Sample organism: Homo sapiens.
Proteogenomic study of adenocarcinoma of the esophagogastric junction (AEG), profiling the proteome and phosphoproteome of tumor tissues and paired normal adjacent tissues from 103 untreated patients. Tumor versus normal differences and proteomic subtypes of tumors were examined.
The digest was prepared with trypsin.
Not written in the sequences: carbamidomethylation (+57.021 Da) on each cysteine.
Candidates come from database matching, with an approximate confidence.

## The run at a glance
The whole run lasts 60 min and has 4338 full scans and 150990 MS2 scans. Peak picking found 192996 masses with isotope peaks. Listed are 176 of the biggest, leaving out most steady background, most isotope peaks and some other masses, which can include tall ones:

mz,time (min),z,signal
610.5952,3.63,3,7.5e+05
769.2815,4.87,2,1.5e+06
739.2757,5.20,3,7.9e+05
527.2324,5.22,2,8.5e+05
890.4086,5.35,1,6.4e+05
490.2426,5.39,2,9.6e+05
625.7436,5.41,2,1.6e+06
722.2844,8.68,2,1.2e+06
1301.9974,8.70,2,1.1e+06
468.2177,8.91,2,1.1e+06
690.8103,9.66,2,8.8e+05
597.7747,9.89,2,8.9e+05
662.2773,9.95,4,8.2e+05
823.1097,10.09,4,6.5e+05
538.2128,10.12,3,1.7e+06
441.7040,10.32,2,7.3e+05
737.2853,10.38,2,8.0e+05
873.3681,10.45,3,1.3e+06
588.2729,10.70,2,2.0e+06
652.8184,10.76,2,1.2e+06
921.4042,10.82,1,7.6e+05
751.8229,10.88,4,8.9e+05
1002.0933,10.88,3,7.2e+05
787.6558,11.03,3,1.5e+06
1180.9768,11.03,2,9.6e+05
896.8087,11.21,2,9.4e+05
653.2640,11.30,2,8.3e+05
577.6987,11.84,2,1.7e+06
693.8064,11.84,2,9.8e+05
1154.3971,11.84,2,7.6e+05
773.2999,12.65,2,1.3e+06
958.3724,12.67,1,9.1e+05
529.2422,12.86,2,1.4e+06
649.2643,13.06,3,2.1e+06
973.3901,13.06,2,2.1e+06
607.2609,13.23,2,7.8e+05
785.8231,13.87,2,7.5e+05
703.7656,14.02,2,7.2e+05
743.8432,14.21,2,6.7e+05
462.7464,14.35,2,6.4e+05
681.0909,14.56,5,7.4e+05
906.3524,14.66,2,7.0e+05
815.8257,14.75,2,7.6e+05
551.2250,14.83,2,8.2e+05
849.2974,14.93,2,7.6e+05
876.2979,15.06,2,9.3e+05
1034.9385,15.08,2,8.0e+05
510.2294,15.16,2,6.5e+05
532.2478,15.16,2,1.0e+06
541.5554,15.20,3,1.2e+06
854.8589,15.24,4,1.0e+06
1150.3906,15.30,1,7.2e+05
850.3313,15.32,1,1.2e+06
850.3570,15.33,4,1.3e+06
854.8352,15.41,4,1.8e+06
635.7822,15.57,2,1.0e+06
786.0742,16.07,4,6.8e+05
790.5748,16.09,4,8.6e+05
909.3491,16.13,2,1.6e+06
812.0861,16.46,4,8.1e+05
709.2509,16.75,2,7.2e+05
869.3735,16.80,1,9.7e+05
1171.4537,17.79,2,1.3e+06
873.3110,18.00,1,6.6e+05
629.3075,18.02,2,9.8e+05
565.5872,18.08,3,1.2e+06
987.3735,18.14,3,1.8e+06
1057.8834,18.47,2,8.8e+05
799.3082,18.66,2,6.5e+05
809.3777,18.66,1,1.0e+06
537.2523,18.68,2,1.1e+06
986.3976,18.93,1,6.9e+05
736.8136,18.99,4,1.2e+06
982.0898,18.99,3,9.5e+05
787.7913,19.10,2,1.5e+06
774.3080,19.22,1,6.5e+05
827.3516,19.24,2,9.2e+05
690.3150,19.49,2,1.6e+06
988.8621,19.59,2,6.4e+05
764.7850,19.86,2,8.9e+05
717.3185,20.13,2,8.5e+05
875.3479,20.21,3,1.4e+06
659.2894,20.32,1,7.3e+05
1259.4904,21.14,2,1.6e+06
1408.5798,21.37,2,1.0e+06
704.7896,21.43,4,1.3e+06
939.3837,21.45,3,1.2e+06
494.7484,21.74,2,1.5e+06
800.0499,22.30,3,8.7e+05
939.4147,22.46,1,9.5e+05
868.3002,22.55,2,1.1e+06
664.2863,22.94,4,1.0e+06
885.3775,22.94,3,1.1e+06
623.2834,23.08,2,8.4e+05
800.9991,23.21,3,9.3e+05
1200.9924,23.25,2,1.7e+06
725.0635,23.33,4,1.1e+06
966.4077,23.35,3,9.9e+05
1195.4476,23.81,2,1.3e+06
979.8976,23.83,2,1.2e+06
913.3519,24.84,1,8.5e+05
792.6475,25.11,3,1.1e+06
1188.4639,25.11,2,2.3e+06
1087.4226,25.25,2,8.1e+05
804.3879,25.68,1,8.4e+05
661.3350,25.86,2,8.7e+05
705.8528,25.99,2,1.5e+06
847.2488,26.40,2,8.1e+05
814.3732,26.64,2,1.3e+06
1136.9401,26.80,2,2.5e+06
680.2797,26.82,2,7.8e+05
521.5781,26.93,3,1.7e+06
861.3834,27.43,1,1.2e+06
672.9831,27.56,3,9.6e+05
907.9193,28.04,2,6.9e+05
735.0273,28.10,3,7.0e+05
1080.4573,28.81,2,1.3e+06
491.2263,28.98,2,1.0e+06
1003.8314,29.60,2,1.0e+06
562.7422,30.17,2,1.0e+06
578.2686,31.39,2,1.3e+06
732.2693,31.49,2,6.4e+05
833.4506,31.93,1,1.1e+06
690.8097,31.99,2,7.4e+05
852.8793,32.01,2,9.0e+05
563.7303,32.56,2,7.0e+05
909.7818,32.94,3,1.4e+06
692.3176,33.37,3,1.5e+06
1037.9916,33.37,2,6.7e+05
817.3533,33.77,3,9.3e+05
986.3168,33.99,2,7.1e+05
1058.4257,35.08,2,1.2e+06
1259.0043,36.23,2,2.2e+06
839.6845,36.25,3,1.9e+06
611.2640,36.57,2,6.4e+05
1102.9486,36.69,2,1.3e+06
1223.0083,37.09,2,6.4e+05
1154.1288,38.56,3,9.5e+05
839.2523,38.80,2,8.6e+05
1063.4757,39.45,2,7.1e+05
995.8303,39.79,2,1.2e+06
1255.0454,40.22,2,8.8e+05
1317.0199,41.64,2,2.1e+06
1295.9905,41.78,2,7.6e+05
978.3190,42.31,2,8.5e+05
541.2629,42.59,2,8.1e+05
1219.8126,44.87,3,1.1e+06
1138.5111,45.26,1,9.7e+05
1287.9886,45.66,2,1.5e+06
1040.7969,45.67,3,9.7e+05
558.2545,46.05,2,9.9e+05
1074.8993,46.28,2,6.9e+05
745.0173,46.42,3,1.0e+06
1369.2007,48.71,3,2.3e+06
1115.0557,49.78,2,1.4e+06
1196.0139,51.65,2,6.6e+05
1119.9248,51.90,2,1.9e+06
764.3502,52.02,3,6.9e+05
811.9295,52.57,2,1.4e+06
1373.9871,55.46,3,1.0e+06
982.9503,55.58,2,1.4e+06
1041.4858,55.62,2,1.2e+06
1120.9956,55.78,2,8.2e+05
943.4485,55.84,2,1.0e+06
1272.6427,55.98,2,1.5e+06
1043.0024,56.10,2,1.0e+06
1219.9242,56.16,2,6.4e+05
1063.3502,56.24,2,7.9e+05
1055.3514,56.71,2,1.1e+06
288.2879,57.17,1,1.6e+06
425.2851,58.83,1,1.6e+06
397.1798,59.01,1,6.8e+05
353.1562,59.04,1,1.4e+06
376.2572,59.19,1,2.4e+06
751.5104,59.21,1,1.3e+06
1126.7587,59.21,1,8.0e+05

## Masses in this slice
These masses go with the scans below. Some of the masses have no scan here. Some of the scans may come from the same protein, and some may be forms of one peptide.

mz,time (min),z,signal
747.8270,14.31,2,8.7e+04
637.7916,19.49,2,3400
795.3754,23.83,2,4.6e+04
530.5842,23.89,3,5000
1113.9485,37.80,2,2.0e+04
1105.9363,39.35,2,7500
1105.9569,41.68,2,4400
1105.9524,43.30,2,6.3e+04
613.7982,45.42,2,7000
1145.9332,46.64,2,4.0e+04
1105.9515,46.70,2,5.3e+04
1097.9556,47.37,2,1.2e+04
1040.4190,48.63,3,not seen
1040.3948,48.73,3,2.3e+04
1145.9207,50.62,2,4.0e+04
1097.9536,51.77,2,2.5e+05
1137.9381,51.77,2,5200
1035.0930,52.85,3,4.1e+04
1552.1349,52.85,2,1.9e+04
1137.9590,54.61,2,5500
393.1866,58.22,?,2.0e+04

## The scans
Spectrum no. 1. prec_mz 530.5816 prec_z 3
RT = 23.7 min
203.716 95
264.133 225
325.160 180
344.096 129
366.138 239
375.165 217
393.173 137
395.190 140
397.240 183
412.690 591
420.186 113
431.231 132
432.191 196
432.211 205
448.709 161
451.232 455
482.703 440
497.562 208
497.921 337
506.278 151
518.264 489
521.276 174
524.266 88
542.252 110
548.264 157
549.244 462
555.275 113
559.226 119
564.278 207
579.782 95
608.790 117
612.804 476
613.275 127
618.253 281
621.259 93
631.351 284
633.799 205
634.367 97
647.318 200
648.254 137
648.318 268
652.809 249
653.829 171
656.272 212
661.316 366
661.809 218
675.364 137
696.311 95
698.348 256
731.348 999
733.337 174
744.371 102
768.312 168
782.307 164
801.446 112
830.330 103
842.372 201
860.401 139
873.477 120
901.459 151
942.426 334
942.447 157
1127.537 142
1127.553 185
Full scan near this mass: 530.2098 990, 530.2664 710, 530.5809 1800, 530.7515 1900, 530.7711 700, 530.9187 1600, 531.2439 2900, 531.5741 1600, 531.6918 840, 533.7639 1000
Match: VVS[Phospho]PPEPEKEEAAK
Probability correct: 0.90
Could also be: nothing close
Assigned peaks: y6 = 675.364; y8 = 901.459; y8++ = 451.232; y10 = 1127.553; y10++ = 564.278; y11++ = 612.804; y12++ = 696.311; y13+++ = 497.562; b3 = 366.138; y10-H2O++ = 555.275; y12-H3PO4++ = 647.318; prec-H3PO4+++ = 497.921

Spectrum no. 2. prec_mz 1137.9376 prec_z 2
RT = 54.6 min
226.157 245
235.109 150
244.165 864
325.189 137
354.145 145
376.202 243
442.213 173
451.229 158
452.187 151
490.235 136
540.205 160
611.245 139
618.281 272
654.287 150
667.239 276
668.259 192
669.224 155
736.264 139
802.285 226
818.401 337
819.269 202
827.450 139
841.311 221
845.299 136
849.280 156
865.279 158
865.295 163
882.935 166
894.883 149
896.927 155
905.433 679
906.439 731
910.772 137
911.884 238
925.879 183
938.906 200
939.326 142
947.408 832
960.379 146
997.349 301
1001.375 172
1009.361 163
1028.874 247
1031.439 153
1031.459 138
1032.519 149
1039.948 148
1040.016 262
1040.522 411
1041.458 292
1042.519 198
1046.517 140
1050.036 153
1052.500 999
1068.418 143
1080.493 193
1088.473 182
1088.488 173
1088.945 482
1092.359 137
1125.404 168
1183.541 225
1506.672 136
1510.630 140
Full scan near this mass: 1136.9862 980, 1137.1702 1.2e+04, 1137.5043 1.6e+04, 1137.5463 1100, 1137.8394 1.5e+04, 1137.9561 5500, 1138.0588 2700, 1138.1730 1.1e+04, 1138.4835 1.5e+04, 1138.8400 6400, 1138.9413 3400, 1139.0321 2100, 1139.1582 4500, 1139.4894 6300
Match: S[Phospho]VASNQS[Phospho]EMEFSSLQDMPK
Probability correct: 0.60
Could also be: SVAS[Phospho]NQS[Phospho]EMEFSSLQDMPK (0.40)
The fragments leave the site open.
Assigned peaks (first sequence): y2 = 244.165; y4 = 490.235; y5 = 618.281; y7 = 818.401; y8 = 905.433; y9 = 1052.500; b6 = 667.239; y13-H3PO4 = 1510.630; y16-H2O++ = 960.379; b7-H3PO4 = 736.264; b8-H3PO4 = 865.295; prec-H3PO4++ = 1088.945; y8 iso1 = 906.439

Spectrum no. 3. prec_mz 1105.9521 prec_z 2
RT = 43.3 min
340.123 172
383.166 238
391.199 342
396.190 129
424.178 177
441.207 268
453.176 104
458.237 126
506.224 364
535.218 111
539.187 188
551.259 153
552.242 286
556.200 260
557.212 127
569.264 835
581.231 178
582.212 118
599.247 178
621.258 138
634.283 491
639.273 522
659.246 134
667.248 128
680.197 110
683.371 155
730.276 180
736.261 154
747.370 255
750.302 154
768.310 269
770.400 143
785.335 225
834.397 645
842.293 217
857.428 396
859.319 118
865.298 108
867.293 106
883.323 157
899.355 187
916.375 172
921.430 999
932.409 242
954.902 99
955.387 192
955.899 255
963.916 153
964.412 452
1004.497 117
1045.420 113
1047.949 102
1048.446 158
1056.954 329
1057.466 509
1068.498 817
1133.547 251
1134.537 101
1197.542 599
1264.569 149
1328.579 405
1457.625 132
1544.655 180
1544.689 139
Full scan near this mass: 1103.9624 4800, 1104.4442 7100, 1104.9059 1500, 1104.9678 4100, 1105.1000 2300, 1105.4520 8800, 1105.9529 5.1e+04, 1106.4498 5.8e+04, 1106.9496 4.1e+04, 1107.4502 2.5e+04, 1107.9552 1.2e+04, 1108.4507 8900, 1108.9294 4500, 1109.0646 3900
Match: SVAS[Phospho]NQSEMEFSSLQDM[Oxidation]PK
Probability correct: 0.85
Could also be: S[Phospho]VASNQSEMEFSSLQDM[Oxidation]PK (0.15)
The fragments leave the site open.
Assigned peaks (first sequence): y3 = 391.199; y4 = 506.224; y5 = 634.283; y6 = 747.370; y7 = 834.397; y8 = 921.430; y9 = 1068.498; y10 = 1197.542; y11 = 1328.579; y12 = 1457.625; y13 = 1544.655; b5 = 539.187; b6 = 667.248; b8 = 883.323; y6-CH4SO = 683.371; y7-CH4SO = 770.400; y8-CH4SO = 857.428; y9-CH4SO = 1004.497; y10-CH4SO = 1133.547; y17-H3PO4++ = 963.916; b5-H3PO4 = 441.207; b6-H3PO4 = 569.264; b7-H2O = 736.261; b8-H3PO4 = 785.335; b8-H2O = 865.298; b9-H3PO4 = 916.375; b10-H3PO4 = 1045.420; prec-H3PO4++ = 1056.954

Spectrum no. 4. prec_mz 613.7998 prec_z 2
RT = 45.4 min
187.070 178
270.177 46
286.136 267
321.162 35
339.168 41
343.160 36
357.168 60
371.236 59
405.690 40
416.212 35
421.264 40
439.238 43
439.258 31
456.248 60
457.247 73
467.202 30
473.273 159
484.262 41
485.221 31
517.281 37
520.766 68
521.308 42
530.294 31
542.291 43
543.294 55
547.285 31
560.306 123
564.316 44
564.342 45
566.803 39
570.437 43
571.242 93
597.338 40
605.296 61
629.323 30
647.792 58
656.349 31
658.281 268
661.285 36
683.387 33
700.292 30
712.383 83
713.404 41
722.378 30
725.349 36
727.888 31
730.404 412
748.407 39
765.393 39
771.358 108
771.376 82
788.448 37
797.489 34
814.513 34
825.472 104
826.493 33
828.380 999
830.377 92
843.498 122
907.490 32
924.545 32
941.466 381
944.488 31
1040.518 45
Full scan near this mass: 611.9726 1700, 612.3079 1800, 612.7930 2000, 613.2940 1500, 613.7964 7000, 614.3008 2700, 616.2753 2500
Match: GEVLGLSS[Phospho]SLGK
Probability correct: 0.50
Could also be: GEVLGLSSS[Phospho]LGK (0.50)
The fragments leave the site open.
Assigned peaks (first sequence): y5 = 571.242; y6 = 658.281; y7 = 771.358; y8 = 828.380; y9 = 941.466; y10 = 1040.518; y10++ = 520.766; b2 = 187.070; b3 = 286.136; b5 = 456.248; b7 = 656.349; y5-H3PO4 = 473.273; y6-H3PO4 = 560.306; y8-H3PO4 = 730.404; y8-H2O++ = 405.690; y9-H3PO4 = 843.498; prec-NH3++ = 605.296; internal-VLG = 270.177

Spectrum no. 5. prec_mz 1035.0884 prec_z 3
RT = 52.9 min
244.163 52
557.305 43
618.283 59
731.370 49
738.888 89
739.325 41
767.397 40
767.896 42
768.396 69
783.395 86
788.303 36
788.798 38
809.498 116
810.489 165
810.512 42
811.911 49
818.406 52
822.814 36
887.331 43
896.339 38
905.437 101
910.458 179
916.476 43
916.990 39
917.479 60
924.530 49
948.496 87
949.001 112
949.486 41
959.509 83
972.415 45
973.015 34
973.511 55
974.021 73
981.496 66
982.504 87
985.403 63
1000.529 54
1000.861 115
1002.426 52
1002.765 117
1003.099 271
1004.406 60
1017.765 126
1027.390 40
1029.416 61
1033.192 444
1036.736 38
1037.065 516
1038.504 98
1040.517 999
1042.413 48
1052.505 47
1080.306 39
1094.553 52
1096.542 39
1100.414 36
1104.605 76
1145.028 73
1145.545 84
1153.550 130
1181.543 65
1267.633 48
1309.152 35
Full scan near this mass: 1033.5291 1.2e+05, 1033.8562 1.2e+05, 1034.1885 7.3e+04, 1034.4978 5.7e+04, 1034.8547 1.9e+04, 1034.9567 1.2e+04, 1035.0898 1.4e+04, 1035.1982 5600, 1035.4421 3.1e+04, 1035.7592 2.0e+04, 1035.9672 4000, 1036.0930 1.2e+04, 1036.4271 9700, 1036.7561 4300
Match: LEDS[Phospho]EVRSVAS[Phospho]NQSEMEFSSLQDMPK
Probability correct: 0.35
Could also be: LEDS[Phospho]EVRS[Phospho]VASNQSEMEFSSLQDMPK (0.20); LEDSEVRS[Phospho]VAS[Phospho]NQSEMEFSSLQDMPK (0.20); LEDS[Phospho]EVRSVASNQS[Phospho]EMEFSSLQDMPK (0.05)
The fragments leave the site open.
Assigned peaks (first sequence): y2 = 244.163; y5 = 618.283; y6 = 731.370; y7 = 818.406; y8 = 905.437; y9 = 1052.505; y10 = 1181.543; b13++ = 788.303; b15++ = 896.339; b13-H3PO4++ = 739.325; b14-H2O++ = 822.814; b15-H2O++ = 887.331; prec-H3PO4+++ = 1002.426; prec-NH3+++ = 1029.416; b13++ iso1 = 788.798; prec-H3PO4+++ iso1 = 1002.765; prec-H3PO4+++ iso2 = 1003.099

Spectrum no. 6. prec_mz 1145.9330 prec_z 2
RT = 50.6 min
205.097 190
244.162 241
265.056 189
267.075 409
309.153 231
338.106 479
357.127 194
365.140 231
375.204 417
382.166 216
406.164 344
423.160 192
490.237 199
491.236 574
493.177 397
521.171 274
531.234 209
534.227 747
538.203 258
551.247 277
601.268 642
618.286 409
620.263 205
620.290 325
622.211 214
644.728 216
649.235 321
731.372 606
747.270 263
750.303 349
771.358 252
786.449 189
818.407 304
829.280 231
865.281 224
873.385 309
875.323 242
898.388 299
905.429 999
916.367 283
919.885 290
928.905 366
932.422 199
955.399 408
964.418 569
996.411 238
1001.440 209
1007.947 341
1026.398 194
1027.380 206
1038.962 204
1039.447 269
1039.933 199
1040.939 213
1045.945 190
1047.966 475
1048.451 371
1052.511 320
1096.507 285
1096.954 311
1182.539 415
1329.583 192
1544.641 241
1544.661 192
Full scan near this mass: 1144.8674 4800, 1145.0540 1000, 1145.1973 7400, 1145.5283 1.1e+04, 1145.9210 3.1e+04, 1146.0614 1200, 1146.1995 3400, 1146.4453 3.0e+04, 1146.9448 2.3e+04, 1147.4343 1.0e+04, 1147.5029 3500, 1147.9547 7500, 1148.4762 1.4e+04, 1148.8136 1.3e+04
Match: S[Phospho]VAS[Phospho]NQSEM[Oxidation]EFSSLQDMPK
Probability correct: 0.98
Could also be: nothing close
Assigned peaks: y2 = 244.162; y3 = 375.204; y4 = 490.237; y5 = 618.286; y6 = 731.372; y7 = 818.407; y8 = 905.429; y9 = 1052.511; y13 = 1544.661; b2 = 267.075; b3 = 338.106; y5-NH3 = 601.268; b5-H3PO4 = 521.171; b6-H3PO4 = 649.235; prec-H3PO4++ = 1096.954

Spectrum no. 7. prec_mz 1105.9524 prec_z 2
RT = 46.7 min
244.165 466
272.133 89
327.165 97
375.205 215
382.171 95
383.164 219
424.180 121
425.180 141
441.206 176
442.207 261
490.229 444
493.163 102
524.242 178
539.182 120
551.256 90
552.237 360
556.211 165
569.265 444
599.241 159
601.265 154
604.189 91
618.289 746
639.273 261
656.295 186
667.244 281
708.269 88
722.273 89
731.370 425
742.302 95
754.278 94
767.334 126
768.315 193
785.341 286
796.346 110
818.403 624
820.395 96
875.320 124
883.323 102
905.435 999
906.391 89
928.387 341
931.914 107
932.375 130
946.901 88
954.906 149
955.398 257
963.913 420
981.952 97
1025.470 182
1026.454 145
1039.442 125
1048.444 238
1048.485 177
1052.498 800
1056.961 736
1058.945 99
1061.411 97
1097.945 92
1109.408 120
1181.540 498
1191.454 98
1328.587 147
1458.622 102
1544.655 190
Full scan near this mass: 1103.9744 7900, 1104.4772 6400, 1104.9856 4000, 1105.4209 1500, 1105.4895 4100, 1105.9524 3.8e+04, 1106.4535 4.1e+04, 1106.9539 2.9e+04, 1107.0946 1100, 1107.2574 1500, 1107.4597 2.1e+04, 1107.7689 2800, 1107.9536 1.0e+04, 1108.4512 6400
The same precursor as scan 3, but 3 min later. A modification may sit on another residue here, which would move the fragments between the two sites. Recurring here: that scan's b5, b6, b8, y11 and y13.
Match: SVAS[Phospho]NQSEM[Oxidation]EFSSLQDMPK
Probability correct: 0.95
Could also be: nothing close
Assigned peaks: y2 = 244.165; y3 = 375.205; y4 = 490.229; y5 = 618.289; y6 = 731.370; y7 = 818.403; y8 = 905.435; y9 = 1052.498; y10 = 1181.540; y11 = 1328.587; y13 = 1544.655; b5 = 539.182; b6 = 667.244; b7 = 754.278; b8 = 883.323; y5-NH3 = 601.265; y16-H3PO4++ = 928.387; y17-H3PO4++ = 963.913; b4-H3PO4 = 327.165; b5-H3PO4 = 441.206; b6-H3PO4 = 569.265; b7-H3PO4 = 656.295; b8-H3PO4 = 785.341; b9-H3PO4 = 932.375; b10-H3PO4 = 1061.411; prec-H3PO4++ = 1056.961

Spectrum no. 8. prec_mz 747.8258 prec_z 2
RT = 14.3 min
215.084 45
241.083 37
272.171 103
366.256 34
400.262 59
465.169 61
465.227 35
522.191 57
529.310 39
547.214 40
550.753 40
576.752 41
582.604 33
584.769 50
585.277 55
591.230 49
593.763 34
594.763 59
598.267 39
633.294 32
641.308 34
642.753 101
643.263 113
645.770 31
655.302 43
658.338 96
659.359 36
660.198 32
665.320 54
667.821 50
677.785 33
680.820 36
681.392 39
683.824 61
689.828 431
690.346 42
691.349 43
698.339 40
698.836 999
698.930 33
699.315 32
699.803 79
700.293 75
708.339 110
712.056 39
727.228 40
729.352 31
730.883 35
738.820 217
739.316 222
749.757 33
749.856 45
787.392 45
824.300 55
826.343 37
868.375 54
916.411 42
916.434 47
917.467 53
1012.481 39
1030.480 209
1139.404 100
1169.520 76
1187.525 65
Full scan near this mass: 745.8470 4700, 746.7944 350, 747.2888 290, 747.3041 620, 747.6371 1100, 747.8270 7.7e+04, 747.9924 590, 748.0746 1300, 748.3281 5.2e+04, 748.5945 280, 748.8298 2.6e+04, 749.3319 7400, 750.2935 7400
Match: PLSS[Phospho]GGEEEEKPR
Probability correct: 0.60
Could also be: PLS[Phospho]SGGEEEEKPR (0.35)
The fragments leave the site open.
Assigned peaks (first sequence): y2 = 272.171; y3 = 400.262; y4 = 529.310; y6 = 787.392; y7 = 916.434; y9 = 1030.480; y11++ = 642.753; b4 = 465.169; b5 = 522.191; y9-H2O = 1012.481; y11-H3PO4++ = 593.763; b9-H3PO4 = 868.375; prec-H3PO4++ = 698.836; prec-H2O++ = 738.820; prec-NH3++ = 739.316

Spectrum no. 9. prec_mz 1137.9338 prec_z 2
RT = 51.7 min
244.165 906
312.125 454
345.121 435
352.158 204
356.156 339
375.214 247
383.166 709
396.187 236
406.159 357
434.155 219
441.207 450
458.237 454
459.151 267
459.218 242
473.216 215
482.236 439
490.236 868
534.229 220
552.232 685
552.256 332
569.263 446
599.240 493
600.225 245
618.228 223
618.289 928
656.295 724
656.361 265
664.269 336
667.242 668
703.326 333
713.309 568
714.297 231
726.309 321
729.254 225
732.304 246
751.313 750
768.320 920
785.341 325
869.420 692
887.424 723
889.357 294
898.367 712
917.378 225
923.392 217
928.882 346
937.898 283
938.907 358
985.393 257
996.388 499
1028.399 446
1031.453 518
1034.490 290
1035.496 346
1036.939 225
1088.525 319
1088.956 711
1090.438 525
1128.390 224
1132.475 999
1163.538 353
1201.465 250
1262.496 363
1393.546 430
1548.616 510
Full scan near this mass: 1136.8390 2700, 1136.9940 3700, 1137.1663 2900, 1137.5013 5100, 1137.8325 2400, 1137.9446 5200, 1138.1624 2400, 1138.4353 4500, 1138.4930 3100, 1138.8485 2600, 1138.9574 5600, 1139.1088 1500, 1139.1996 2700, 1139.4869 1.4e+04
Match: S[Phospho]VASNQSEMEFSS[Phospho]LQDMPK
Probability correct: 0.45
Could also be: SVASNQS[Phospho]EMEFSS[Phospho]LQDMPK (0.20); SVAS[Phospho]NQSEMEFSS[Phospho]LQDMPK (0.15); S[Phospho]VASNQSEMEFS[Phospho]SLQDMPK (0.10)
The fragments leave the site open.
Assigned peaks (first sequence): y2 = 244.165; y4 = 490.236; y5 = 618.289; y7 = 898.367; y8 = 985.393; y9 = 1132.475; b6 = 667.242; y8-H3PO4 = 887.424; y9-H3PO4 = 1034.490; y10-H3PO4 = 1163.538; y17-NH3++ = 996.388; b5-H3PO4 = 441.207; b6-H3PO4 = 569.263; b7-H3PO4 = 656.295; b8-H3PO4 = 785.341; prec-H3PO4++ = 1088.956; y9-H3PO4 iso1 = 1035.496

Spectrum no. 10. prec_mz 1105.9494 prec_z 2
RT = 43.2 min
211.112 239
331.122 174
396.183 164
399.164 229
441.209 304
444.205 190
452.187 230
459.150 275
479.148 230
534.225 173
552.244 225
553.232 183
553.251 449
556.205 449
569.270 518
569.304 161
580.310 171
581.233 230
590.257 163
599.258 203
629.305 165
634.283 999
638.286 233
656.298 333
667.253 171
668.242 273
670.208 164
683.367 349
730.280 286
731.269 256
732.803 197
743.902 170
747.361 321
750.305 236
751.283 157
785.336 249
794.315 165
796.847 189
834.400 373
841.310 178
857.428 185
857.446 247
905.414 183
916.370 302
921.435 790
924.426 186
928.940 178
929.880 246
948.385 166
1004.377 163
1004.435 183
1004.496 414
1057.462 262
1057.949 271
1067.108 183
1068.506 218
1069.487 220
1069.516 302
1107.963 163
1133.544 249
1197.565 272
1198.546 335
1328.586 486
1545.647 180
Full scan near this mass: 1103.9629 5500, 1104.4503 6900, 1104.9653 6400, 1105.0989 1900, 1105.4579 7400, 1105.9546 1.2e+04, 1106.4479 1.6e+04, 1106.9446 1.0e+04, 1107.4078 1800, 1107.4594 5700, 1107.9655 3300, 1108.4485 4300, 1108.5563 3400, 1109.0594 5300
The same precursor as scan 3 and at about the same time. A modification may sit on another residue here, which would move the fragments between the two sites. Shared peaks include that scan's b6, y5, y6, y7, y8, y9, y10 and y11.
Match: S[Phospho]VASNQSEMEFSSLQDM[Oxidation]PK
Probability correct: 0.75
Could also be: SVAS[Phospho]NQSEMEFSSLQDM[Oxidation]PK (0.20)
The fragments leave the site open.
Assigned peaks (first sequence): y5 = 634.283; y6 = 747.361; y7 = 834.400; y8 = 921.435; y9 = 1068.506; y10 = 1197.565; y11 = 1328.586; b6 = 667.253; y10-CH4SO = 1133.544; b5-H3PO4 = 441.209; b6-H3PO4 = 569.270; b7-H3PO4 = 656.298; b8-H3PO4 = 785.336; b9-H3PO4 = 916.370; internal-SLQD = 444.205

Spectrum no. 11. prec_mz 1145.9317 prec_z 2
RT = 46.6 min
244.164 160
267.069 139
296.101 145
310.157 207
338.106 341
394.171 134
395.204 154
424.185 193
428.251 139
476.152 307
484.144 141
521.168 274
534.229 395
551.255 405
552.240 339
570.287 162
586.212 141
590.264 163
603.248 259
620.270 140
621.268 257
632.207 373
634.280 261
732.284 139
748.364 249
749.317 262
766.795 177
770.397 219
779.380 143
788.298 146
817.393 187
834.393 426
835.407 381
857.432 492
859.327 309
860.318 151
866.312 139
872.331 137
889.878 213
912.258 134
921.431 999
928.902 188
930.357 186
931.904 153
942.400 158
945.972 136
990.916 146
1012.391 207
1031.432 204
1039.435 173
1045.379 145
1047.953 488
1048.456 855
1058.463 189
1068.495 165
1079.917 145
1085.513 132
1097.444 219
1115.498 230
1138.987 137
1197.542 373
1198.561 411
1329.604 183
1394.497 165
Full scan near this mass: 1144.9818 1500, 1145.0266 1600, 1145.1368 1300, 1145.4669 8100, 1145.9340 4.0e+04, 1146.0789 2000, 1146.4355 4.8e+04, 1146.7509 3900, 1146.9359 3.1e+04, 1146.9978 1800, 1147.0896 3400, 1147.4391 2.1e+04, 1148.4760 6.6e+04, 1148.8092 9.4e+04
The same precursor as scan 6, but 4 min earlier. A modification may sit on another residue here, which would move the fragments between the two sites. The peaks in common include scan 6's b2, b3 and y2.
Match: S[Phospho]VASNQS[Phospho]EMEFSSLQDM[Oxidation]PK
Probability correct: 0.65
Could also be: S[Phospho]VAS[Phospho]NQSEMEFSSLQDM[Oxidation]PK (0.25)
The fragments leave the site open.
Assigned peaks (first sequence): y2 = 244.164; y5 = 634.280; y7 = 834.393; y8 = 921.431; y9 = 1068.495; y10 = 1197.542; b2 = 267.069; b3 = 338.106; y5-CH4SO = 570.287; y7-CH4SO = 770.397; y8-CH4SO = 857.432; y10-H2O++ = 590.264; b5-H2O = 521.168

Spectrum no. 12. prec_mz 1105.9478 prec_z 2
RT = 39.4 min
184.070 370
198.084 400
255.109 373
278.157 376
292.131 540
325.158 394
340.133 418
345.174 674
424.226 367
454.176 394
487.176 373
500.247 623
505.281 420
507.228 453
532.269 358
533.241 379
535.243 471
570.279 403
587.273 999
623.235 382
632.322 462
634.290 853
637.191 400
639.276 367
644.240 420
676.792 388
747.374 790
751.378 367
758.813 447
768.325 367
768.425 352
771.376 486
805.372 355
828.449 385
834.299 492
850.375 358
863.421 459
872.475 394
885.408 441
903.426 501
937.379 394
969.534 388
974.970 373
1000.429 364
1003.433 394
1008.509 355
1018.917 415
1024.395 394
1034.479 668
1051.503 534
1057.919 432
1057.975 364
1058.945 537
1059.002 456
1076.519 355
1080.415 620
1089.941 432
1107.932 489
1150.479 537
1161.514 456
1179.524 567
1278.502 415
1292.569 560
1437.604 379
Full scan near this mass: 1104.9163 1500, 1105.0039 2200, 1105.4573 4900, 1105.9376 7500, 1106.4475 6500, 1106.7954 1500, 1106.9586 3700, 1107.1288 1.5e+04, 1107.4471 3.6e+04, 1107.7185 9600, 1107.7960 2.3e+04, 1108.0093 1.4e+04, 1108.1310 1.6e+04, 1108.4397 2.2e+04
Match: SVASNQSEMEFS[Phospho]SLQDM[Oxidation]PK
Probability correct: 0.50
Could also be: SVASNQSEMEFSS[Phospho]LQDM[Oxidation]PK (0.40)
The fragments leave the site open.
Assigned peaks (first sequence): y5 = 634.290; y6 = 747.374; b4 = 345.174; b6 = 587.273; y8-H3PO4 = 903.426; y10-H3PO4 = 1179.524

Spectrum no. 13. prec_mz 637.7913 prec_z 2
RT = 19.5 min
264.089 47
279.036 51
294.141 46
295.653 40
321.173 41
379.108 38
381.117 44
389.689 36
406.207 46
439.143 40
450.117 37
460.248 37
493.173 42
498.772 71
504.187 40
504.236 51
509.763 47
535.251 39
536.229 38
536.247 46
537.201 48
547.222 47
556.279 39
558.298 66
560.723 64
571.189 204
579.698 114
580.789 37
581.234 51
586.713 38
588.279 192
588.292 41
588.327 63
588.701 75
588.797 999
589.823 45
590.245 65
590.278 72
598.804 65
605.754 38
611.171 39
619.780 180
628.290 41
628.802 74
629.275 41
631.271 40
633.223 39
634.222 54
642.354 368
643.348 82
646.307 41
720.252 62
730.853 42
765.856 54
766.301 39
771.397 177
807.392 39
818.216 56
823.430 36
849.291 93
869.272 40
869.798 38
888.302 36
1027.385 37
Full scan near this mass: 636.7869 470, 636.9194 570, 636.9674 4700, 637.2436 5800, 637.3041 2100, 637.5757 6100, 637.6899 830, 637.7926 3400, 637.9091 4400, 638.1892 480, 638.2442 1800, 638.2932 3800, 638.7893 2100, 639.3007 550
Match: unknown

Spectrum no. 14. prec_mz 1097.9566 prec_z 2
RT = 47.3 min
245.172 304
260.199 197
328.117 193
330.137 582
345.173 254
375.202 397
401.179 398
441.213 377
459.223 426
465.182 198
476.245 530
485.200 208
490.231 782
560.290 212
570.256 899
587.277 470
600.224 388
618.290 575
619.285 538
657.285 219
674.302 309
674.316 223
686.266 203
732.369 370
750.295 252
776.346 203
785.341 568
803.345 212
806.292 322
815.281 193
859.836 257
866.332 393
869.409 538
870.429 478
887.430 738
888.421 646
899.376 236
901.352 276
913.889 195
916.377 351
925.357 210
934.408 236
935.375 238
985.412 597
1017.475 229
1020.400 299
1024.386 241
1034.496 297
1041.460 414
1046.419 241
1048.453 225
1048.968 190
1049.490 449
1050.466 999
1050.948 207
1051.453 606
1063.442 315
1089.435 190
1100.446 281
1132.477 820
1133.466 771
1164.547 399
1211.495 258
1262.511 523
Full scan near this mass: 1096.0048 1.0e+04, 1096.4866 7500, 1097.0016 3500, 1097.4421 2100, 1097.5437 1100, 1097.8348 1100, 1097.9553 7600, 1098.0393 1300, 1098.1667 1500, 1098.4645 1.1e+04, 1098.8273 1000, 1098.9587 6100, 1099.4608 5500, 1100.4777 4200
Compared with scan 3, the neutral mass is about 15.99 Da lighter. Moved by the same mass: that scan's y3 to 375.202, y4 to 490.231, y5 to 618.290.
Match: SVASNQSEMEFSS[Phospho]LQDMPK
Probability correct: 0.90
Could also be: SVASNQSEMEFS[Phospho]SLQDMPK (0.10)
The fragments leave the site open.
Assigned peaks (first sequence): y3 = 375.202; y4 = 490.231; y5 = 618.290; y8 = 985.412; y9 = 1132.477; b4 = 345.173; b5 = 459.223; b6 = 587.277; b7 = 674.316; b8 = 803.345; b9 = 934.408; b10 = 1063.442; y8-H3PO4 = 887.430; y9-H3PO4 = 1034.496; y14-H2O++ = 859.836; b5-H2O = 441.213; b6-NH3 = 570.256; b7-NH3 = 657.285; b8-H2O = 785.341; b9-H2O = 916.377; b10-NH3 = 1046.419; prec-H3PO4++ = 1048.968; prec-NH3++ = 1089.435; internal-ASNQ = 401.179

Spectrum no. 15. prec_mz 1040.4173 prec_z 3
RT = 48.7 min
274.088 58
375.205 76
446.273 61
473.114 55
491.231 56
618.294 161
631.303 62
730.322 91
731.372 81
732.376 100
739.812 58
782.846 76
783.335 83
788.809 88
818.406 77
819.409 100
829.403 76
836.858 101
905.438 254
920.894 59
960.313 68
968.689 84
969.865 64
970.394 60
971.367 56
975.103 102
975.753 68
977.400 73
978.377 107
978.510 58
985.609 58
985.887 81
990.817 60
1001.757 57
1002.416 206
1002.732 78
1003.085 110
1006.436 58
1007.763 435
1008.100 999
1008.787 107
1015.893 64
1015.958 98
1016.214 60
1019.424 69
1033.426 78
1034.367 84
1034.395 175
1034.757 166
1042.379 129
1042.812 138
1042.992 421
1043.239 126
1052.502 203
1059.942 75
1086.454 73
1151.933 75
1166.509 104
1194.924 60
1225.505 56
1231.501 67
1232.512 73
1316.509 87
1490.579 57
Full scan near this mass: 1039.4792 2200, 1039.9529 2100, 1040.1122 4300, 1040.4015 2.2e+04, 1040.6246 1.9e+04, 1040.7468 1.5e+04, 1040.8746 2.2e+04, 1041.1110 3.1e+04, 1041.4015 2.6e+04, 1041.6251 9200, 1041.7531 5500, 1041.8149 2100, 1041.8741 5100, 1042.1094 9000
Match: LEDSEVRS[Phospho]VASNQS[Phospho]EM[Oxidation]EFSSLQDMPK
Probability correct: 0.35
Could also be: LEDSEVRS[Phospho]VAS[Phospho]NQSEM[Oxidation]EFSSLQDMPK (0.30); LEDS[Phospho]EVRSVAS[Phospho]NQSEM[Oxidation]EFSSLQDMPK (0.10); LEDS[Phospho]EVRSVASNQS[Phospho]EM[Oxidation]EFSSLQDMPK (0.05)
The fragments leave the site open.
Assigned peaks (first sequence): y3 = 375.205; y5 = 618.294; y6 = 731.372; y7 = 818.406; y8 = 905.438; y9 = 1052.502; y16++ = 977.400; y25+++ = 1002.732; b7 = 829.403; b10 = 1166.509; b16++ = 969.865; b17++ = 1034.395; b8-H2O = 978.377; b13-NH3++ = 739.812; b14-H3PO4++ = 782.846; prec-H3PO4+++ = 1007.763; prec-NH3+++ = 1034.757; prec-H3PO4+++ iso1 = 1008.100

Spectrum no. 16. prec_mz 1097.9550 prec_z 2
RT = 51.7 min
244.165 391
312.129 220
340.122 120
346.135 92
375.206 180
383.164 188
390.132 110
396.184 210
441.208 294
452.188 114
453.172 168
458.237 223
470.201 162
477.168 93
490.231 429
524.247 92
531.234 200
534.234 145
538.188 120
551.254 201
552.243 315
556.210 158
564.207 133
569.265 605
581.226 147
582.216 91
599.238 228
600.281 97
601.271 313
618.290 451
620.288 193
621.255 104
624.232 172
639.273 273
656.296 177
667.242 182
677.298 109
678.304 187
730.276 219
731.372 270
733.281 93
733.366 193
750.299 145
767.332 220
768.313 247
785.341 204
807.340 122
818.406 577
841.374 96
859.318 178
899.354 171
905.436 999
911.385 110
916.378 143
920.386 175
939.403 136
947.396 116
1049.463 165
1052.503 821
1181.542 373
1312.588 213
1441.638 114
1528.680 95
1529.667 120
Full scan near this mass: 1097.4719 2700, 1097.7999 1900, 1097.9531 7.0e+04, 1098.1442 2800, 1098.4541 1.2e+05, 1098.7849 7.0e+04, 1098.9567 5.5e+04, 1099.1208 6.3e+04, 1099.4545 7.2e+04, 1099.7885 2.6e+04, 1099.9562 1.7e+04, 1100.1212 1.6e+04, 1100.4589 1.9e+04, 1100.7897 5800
The same precursor as scan 14, but 4 min later. A modification may sit on another residue here, which would move the fragments between the two sites. Recurring here: that scan's y3, y4 and y5.
Match: SVAS[Phospho]NQSEMEFSSLQDMPK
Probability correct: 0.65
Could also be: S[Phospho]VASNQSEMEFSSLQDMPK (0.30)
The fragments leave the site open.
Assigned peaks (first sequence): y2 = 244.165; y3 = 375.206; y4 = 490.231; y5 = 618.290; y6 = 731.372; y7 = 818.406; y8 = 905.436; y9 = 1052.503; y10 = 1181.542; y11 = 1312.588; y12 = 1441.638; b6 = 667.242; y5-H2O = 600.281; b5-H3PO4 = 441.208; b6-H3PO4 = 569.265; b7-H3PO4 = 656.296; b8-H3PO4 = 785.341; b9-H3PO4 = 916.378; internal-EME = 390.132

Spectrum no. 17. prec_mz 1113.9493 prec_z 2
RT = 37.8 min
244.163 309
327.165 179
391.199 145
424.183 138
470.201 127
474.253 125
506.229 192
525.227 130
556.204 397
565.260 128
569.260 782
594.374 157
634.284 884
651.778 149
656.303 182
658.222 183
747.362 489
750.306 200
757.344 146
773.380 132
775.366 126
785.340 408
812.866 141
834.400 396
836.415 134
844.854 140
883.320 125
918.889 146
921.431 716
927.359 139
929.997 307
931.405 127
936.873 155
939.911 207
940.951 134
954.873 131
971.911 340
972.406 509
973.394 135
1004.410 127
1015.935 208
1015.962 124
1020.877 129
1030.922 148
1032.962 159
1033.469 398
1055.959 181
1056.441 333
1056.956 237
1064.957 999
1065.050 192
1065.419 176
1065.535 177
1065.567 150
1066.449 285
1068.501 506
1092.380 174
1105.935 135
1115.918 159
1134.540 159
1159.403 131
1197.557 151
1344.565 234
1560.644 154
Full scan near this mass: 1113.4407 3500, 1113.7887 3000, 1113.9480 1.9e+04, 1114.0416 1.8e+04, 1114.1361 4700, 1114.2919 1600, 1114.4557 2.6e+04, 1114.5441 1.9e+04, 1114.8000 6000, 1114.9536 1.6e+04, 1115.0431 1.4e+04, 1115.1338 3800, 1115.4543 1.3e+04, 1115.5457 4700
Compared with scan 7, the neutral mass is about 15.99 Da heavier. Recurring here: scan 7's b8 and y2. Moved by the same mass: that scan's y3 to 391.199, y4 to 506.229, y5 to 634.284, y6 to 747.362, y7 to 834.400.
Match: SVAS[Phospho]NQSEM[Oxidation]EFSSLQDM[Oxidation]PK
Probability correct: 0.65
Could also be: S[Phospho]VASNQSEM[Oxidation]EFSSLQDM[Oxidation]PK (0.35)
The fragments leave the site open.
Assigned peaks (first sequence): y2 = 244.163; y3 = 391.199; y4 = 506.229; y5 = 634.284; y6 = 747.362; y7 = 834.400; y8 = 921.431; y9 = 1068.501; y10 = 1197.557; y11 = 1344.565; y13 = 1560.644; y14++ = 844.854; b8 = 883.320; b10 = 1159.403; y17-H3PO4++ = 971.911; b4-H3PO4 = 327.165; b6-H3PO4 = 569.260; b7-H3PO4 = 656.303; b8-H3PO4 = 785.340; prec-H3PO4++ = 1064.957; y17-H3PO4++ iso1 = 972.406

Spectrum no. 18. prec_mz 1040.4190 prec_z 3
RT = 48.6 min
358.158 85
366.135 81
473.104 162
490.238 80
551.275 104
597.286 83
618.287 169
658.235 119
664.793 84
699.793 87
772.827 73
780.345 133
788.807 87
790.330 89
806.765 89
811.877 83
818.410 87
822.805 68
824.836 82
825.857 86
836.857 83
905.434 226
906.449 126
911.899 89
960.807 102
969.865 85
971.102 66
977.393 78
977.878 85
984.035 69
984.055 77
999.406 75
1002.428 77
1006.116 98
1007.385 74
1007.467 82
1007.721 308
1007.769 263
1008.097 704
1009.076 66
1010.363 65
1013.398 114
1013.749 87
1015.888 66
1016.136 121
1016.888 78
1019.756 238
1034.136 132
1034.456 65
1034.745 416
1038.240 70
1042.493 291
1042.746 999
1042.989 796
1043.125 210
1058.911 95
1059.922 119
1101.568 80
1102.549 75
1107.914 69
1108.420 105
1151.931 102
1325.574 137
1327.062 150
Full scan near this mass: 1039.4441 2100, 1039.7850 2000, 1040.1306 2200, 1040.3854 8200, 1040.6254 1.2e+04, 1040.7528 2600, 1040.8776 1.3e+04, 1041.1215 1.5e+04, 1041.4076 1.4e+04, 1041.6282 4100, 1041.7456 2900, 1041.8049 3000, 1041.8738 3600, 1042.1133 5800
Match: LEDS[Phospho]EVRSVAS[Phospho]NQSEM[Oxidation]EFSSLQDMPK
Probability correct: 0.20
Could also be: LEDSEVRS[Phospho]VAS[Phospho]NQSEM[Oxidation]EFSSLQDMPK (0.20); LEDS[Phospho]EVRS[Phospho]VASNQSEM[Oxidation]EFSSLQDMPK (0.15); LEDSEVRSVAS[Phospho]NQS[Phospho]EM[Oxidation]EFSSLQDMPK (0.10)
The fragments leave the site open.
Assigned peaks (first sequence): y4 = 490.238; y5 = 618.287; y7 = 818.410; y8 = 905.434; y11++ = 664.793; y13++ = 772.827; y14++ = 836.857; y16++ = 977.393; b3 = 358.158; b16++ = 969.865; b18++ = 1107.914; b14-H2O++ = 822.805; b18-H3PO4++ = 1058.911; prec-H3PO4+++ = 1007.769; prec-NH3+++ = 1034.745; prec-H3PO4+++ iso1 = 1008.097; b18++ iso1 = 1108.420

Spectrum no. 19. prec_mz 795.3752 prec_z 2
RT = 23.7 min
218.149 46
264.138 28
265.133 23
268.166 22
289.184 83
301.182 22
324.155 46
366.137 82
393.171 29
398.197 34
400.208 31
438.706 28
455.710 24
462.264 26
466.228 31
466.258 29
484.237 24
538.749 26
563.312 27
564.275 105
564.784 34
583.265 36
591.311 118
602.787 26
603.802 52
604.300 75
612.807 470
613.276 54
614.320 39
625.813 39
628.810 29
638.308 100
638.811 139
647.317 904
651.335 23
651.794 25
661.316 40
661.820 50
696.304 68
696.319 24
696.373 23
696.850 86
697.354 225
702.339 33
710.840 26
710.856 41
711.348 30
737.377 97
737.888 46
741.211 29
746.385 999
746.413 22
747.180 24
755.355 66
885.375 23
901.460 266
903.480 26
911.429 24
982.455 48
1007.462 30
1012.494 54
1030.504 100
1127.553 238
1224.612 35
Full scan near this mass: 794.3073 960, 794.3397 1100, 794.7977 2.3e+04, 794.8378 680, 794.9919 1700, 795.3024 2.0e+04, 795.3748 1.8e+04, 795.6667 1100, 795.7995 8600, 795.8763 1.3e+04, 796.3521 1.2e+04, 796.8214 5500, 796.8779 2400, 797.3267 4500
The same neutral mass as scan 1, at another charge and at about the same time. Shared peaks include that scan's b3, y8, y10, y10++, y11++ and y12++.
Match: VVS[Phospho]PPEPEKEEAAK
Probability correct: 0.99
Could also be: nothing close
Assigned peaks: y2 = 218.149; y3 = 289.184; y8 = 901.460; y9 = 1030.504; y10 = 1127.553; y10++ = 564.275; y11 = 1224.612; y11++ = 612.807; y12++ = 696.304; b3 = 366.137; y9-H2O = 1012.494; y11-H2O++ = 603.802; y11-NH3++ = 604.300; y12-H3PO4++ = 647.317; y13-H3PO4++ = 696.850; b3-H3PO4 = 268.166; b5-H3PO4 = 462.264; b6-H3PO4 = 591.311; prec-H3PO4++ = 746.385; internal-PPE = 324.155; internal-EPEK = 484.237; internal-PEKEE = 613.276

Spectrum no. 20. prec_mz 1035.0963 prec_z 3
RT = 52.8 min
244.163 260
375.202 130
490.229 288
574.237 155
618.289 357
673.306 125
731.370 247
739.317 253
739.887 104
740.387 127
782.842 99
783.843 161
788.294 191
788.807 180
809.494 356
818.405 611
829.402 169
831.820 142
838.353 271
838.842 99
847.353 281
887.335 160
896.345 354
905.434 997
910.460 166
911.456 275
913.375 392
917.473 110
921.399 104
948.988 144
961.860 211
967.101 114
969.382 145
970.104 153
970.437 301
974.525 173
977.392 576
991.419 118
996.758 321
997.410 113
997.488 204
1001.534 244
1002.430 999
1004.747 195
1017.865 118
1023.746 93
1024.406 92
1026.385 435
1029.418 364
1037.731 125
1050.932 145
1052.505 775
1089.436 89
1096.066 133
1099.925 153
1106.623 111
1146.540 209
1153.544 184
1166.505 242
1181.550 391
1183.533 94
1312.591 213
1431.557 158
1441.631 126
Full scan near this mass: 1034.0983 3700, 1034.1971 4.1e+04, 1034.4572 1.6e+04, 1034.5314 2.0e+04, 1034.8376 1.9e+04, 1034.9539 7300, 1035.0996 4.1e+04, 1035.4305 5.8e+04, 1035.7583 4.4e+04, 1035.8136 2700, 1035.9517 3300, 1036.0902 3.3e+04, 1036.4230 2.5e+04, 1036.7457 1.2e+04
Compared with scan 14, the neutral mass is about 908.37 Da heavier. Shared peaks include that scan's y3, y4 and y5.
Match: LEDSEVRS[Phospho]VAS[Phospho]NQSEMEFSSLQDMPK
Probability correct: 0.90
Could also be: LEDS[Phospho]EVRSVAS[Phospho]NQSEMEFSSLQDMPK (0.05)
The fragments leave the site open.
Assigned peaks (first sequence): y2 = 244.163; y3 = 375.202; y4 = 490.229; y5 = 618.289; y6 = 731.370; y7 = 818.405; y8 = 905.434; y9 = 1052.505; y10 = 1181.550; y11 = 1312.591; y12 = 1441.631; y16++ = 969.382; b5 = 574.237; b6 = 673.306; b7 = 829.402; b10 = 1166.505; b13++ = 788.294; b14++ = 831.820; b15++ = 896.345; b16++ = 961.860; b17++ = 1026.385; b18++ = 1099.925; b9-H3PO4 = 997.488; b13-H3PO4++ = 739.317; b14-H3PO4++ = 782.842; b15-H3PO4++ = 847.353; b15-H2O++ = 887.335; b17-H3PO4++ = 977.392; b17-NH3++ = 1017.865; b18-H3PO4++ = 1050.932; prec-H3PO4+++ = 1002.430; prec-NH3+++ = 1029.418

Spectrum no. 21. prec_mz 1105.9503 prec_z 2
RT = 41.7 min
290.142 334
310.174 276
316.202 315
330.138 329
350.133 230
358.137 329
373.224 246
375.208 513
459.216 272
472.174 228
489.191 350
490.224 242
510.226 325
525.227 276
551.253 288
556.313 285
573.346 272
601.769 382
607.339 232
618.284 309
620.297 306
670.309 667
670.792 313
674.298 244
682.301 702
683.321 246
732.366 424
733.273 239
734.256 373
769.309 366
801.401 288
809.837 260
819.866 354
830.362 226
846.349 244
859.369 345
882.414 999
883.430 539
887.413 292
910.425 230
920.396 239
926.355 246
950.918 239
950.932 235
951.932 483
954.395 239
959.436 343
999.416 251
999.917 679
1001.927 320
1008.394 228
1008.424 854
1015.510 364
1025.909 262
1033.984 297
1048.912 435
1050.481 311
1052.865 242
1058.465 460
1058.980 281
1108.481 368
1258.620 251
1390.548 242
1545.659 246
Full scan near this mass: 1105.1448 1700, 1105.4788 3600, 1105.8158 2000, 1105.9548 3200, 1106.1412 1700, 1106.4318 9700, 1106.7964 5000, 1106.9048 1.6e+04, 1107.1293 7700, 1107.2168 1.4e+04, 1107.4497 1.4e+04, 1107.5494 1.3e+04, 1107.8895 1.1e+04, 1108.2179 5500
Match: SVASNQSEM[Oxidation]EFS[Phospho]SLQDMPK
Probability correct: 0.50
Could also be: SVASNQSEM[Oxidation]EFSS[Phospho]LQDMPK (0.40)
The fragments leave the site open.
Assigned peaks (first sequence): y3 = 375.208; y4 = 490.224; y5 = 618.284; y12++ = 769.309; b5 = 459.216; b7 = 674.298; y8-H3PO4 = 887.413; y11-H2O = 1390.548

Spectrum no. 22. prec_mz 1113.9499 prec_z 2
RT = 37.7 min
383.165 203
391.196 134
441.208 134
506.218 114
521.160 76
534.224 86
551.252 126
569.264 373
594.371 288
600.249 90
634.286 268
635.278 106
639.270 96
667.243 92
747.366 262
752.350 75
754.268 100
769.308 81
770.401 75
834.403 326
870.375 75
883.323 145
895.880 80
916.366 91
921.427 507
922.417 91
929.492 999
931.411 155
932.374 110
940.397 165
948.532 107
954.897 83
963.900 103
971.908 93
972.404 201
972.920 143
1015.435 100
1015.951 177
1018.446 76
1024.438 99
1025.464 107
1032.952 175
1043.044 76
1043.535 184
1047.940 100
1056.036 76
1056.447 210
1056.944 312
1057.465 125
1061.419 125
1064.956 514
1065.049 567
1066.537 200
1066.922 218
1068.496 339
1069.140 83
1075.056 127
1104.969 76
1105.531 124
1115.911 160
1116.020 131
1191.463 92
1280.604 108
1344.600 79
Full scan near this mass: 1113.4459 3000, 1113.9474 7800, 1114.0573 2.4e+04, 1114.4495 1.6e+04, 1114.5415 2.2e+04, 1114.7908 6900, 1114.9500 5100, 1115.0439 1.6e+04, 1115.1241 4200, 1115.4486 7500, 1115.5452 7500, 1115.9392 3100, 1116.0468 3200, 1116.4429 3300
Compared with scan 7, the neutral mass is about 16.00 Da heavier. The peaks in common include that scan's b6, b7 and b8. Shifted by that mass: scan 7's y3 to 391.196, y5 to 634.286, y6 to 747.366, y7 to 834.403, y8 to 921.427.
Match: SVAS[Phospho]NQSEM[Oxidation]EFSSLQDM[Oxidation]PK
Probability correct: 0.70
Could also be: S[Phospho]VASNQSEM[Oxidation]EFSSLQDM[Oxidation]PK (0.25)
The fragments leave the site open.
Assigned peaks (first sequence): y3 = 391.196; y5 = 634.286; y6 = 747.366; y7 = 834.403; y8 = 921.427; y9 = 1068.496; y11 = 1344.600; b6 = 667.243; b7 = 754.268; b8 = 883.323; y7-CH4SO = 770.401; y17-H3PO4++ = 971.908; b5-H3PO4 = 441.208; b6-H3PO4 = 569.264; b9-H3PO4 = 932.374; b10-H3PO4 = 1061.419; prec-H3PO4++ = 1064.956; y17-H3PO4++ iso1 = 972.404

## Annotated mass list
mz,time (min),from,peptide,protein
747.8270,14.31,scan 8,PLSS[Phospho]GGEEEEKPR (site uncertain),CCAR2
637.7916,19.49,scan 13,unknown,-
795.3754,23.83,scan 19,VVS[Phospho]PPEPEKEEAAK,CCAR2
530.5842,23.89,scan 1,VVS[Phospho]PPEPEKEEAAK,CCAR2
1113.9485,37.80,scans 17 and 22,SVAS[Phospho]NQSEM[Oxidation]EFSSLQDM[Oxidation]PK (site uncertain),CCAR2
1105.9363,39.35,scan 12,SVASNQSEMEFS[Phospho]SLQDM[Oxidation]PK (site uncertain),CCAR2
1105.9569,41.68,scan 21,SVASNQSEM[Oxidation]EFS[Phospho]SLQDMPK (site uncertain),CCAR2
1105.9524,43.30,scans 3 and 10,SVAS[Phospho]NQSEMEFSSLQDM[Oxidation]PK (site uncertain),CCAR2
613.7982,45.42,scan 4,GEVLGLSS[Phospho]SLGK (site uncertain),HPS4
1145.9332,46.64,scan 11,S[Phospho]VASNQS[Phospho]EMEFSSLQDM[Oxidation]PK (site uncertain),CCAR2
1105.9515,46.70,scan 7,SVAS[Phospho]NQSEM[Oxidation]EFSSLQDMPK,CCAR2
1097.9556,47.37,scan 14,SVASNQSEMEFSS[Phospho]LQDMPK (site uncertain),CCAR2
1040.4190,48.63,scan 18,LEDS[Phospho]EVRSVAS[Phospho]NQSEM[Oxidation]EFSSLQDMPK (only a guess),"CCAR2, if the peptide is right"
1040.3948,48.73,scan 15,LEDSEVRS[Phospho]VASNQS[Phospho]EM[Oxidation]EFSSLQDMPK (site uncertain),CCAR2
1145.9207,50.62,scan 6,S[Phospho]VAS[Phospho]NQSEM[Oxidation]EFSSLQDMPK,CCAR2
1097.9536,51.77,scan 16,SVAS[Phospho]NQSEMEFSSLQDMPK (site uncertain),CCAR2
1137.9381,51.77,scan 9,S[Phospho]VASNQSEMEFSS[Phospho]LQDMPK (site uncertain),CCAR2
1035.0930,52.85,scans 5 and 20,LEDSEVRS[Phospho]VAS[Phospho]NQSEMEFSSLQDMPK (site uncertain),CCAR2
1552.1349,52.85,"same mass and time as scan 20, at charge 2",LEDSEVRS[Phospho]VAS[Phospho]NQSEMEFSSLQDMPK (site uncertain),CCAR2
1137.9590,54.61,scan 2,S[Phospho]VASNQS[Phospho]EMEFSSLQDMPK (site uncertain),CCAR2
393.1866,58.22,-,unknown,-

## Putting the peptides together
- Scans 1, 2, 3, 6, 7, 8, 9, 10, 11, 12, 14, 15, 16, 17, 19, 20, 21 and 22: 4 peptides of Cell cycle and apoptosis regulator protein 2 (CCAR2, Q8N163). These scans cover residues 567-580, 624-636 and 668-693 of its 923 residues. Scans 5 and 18 may belong here too.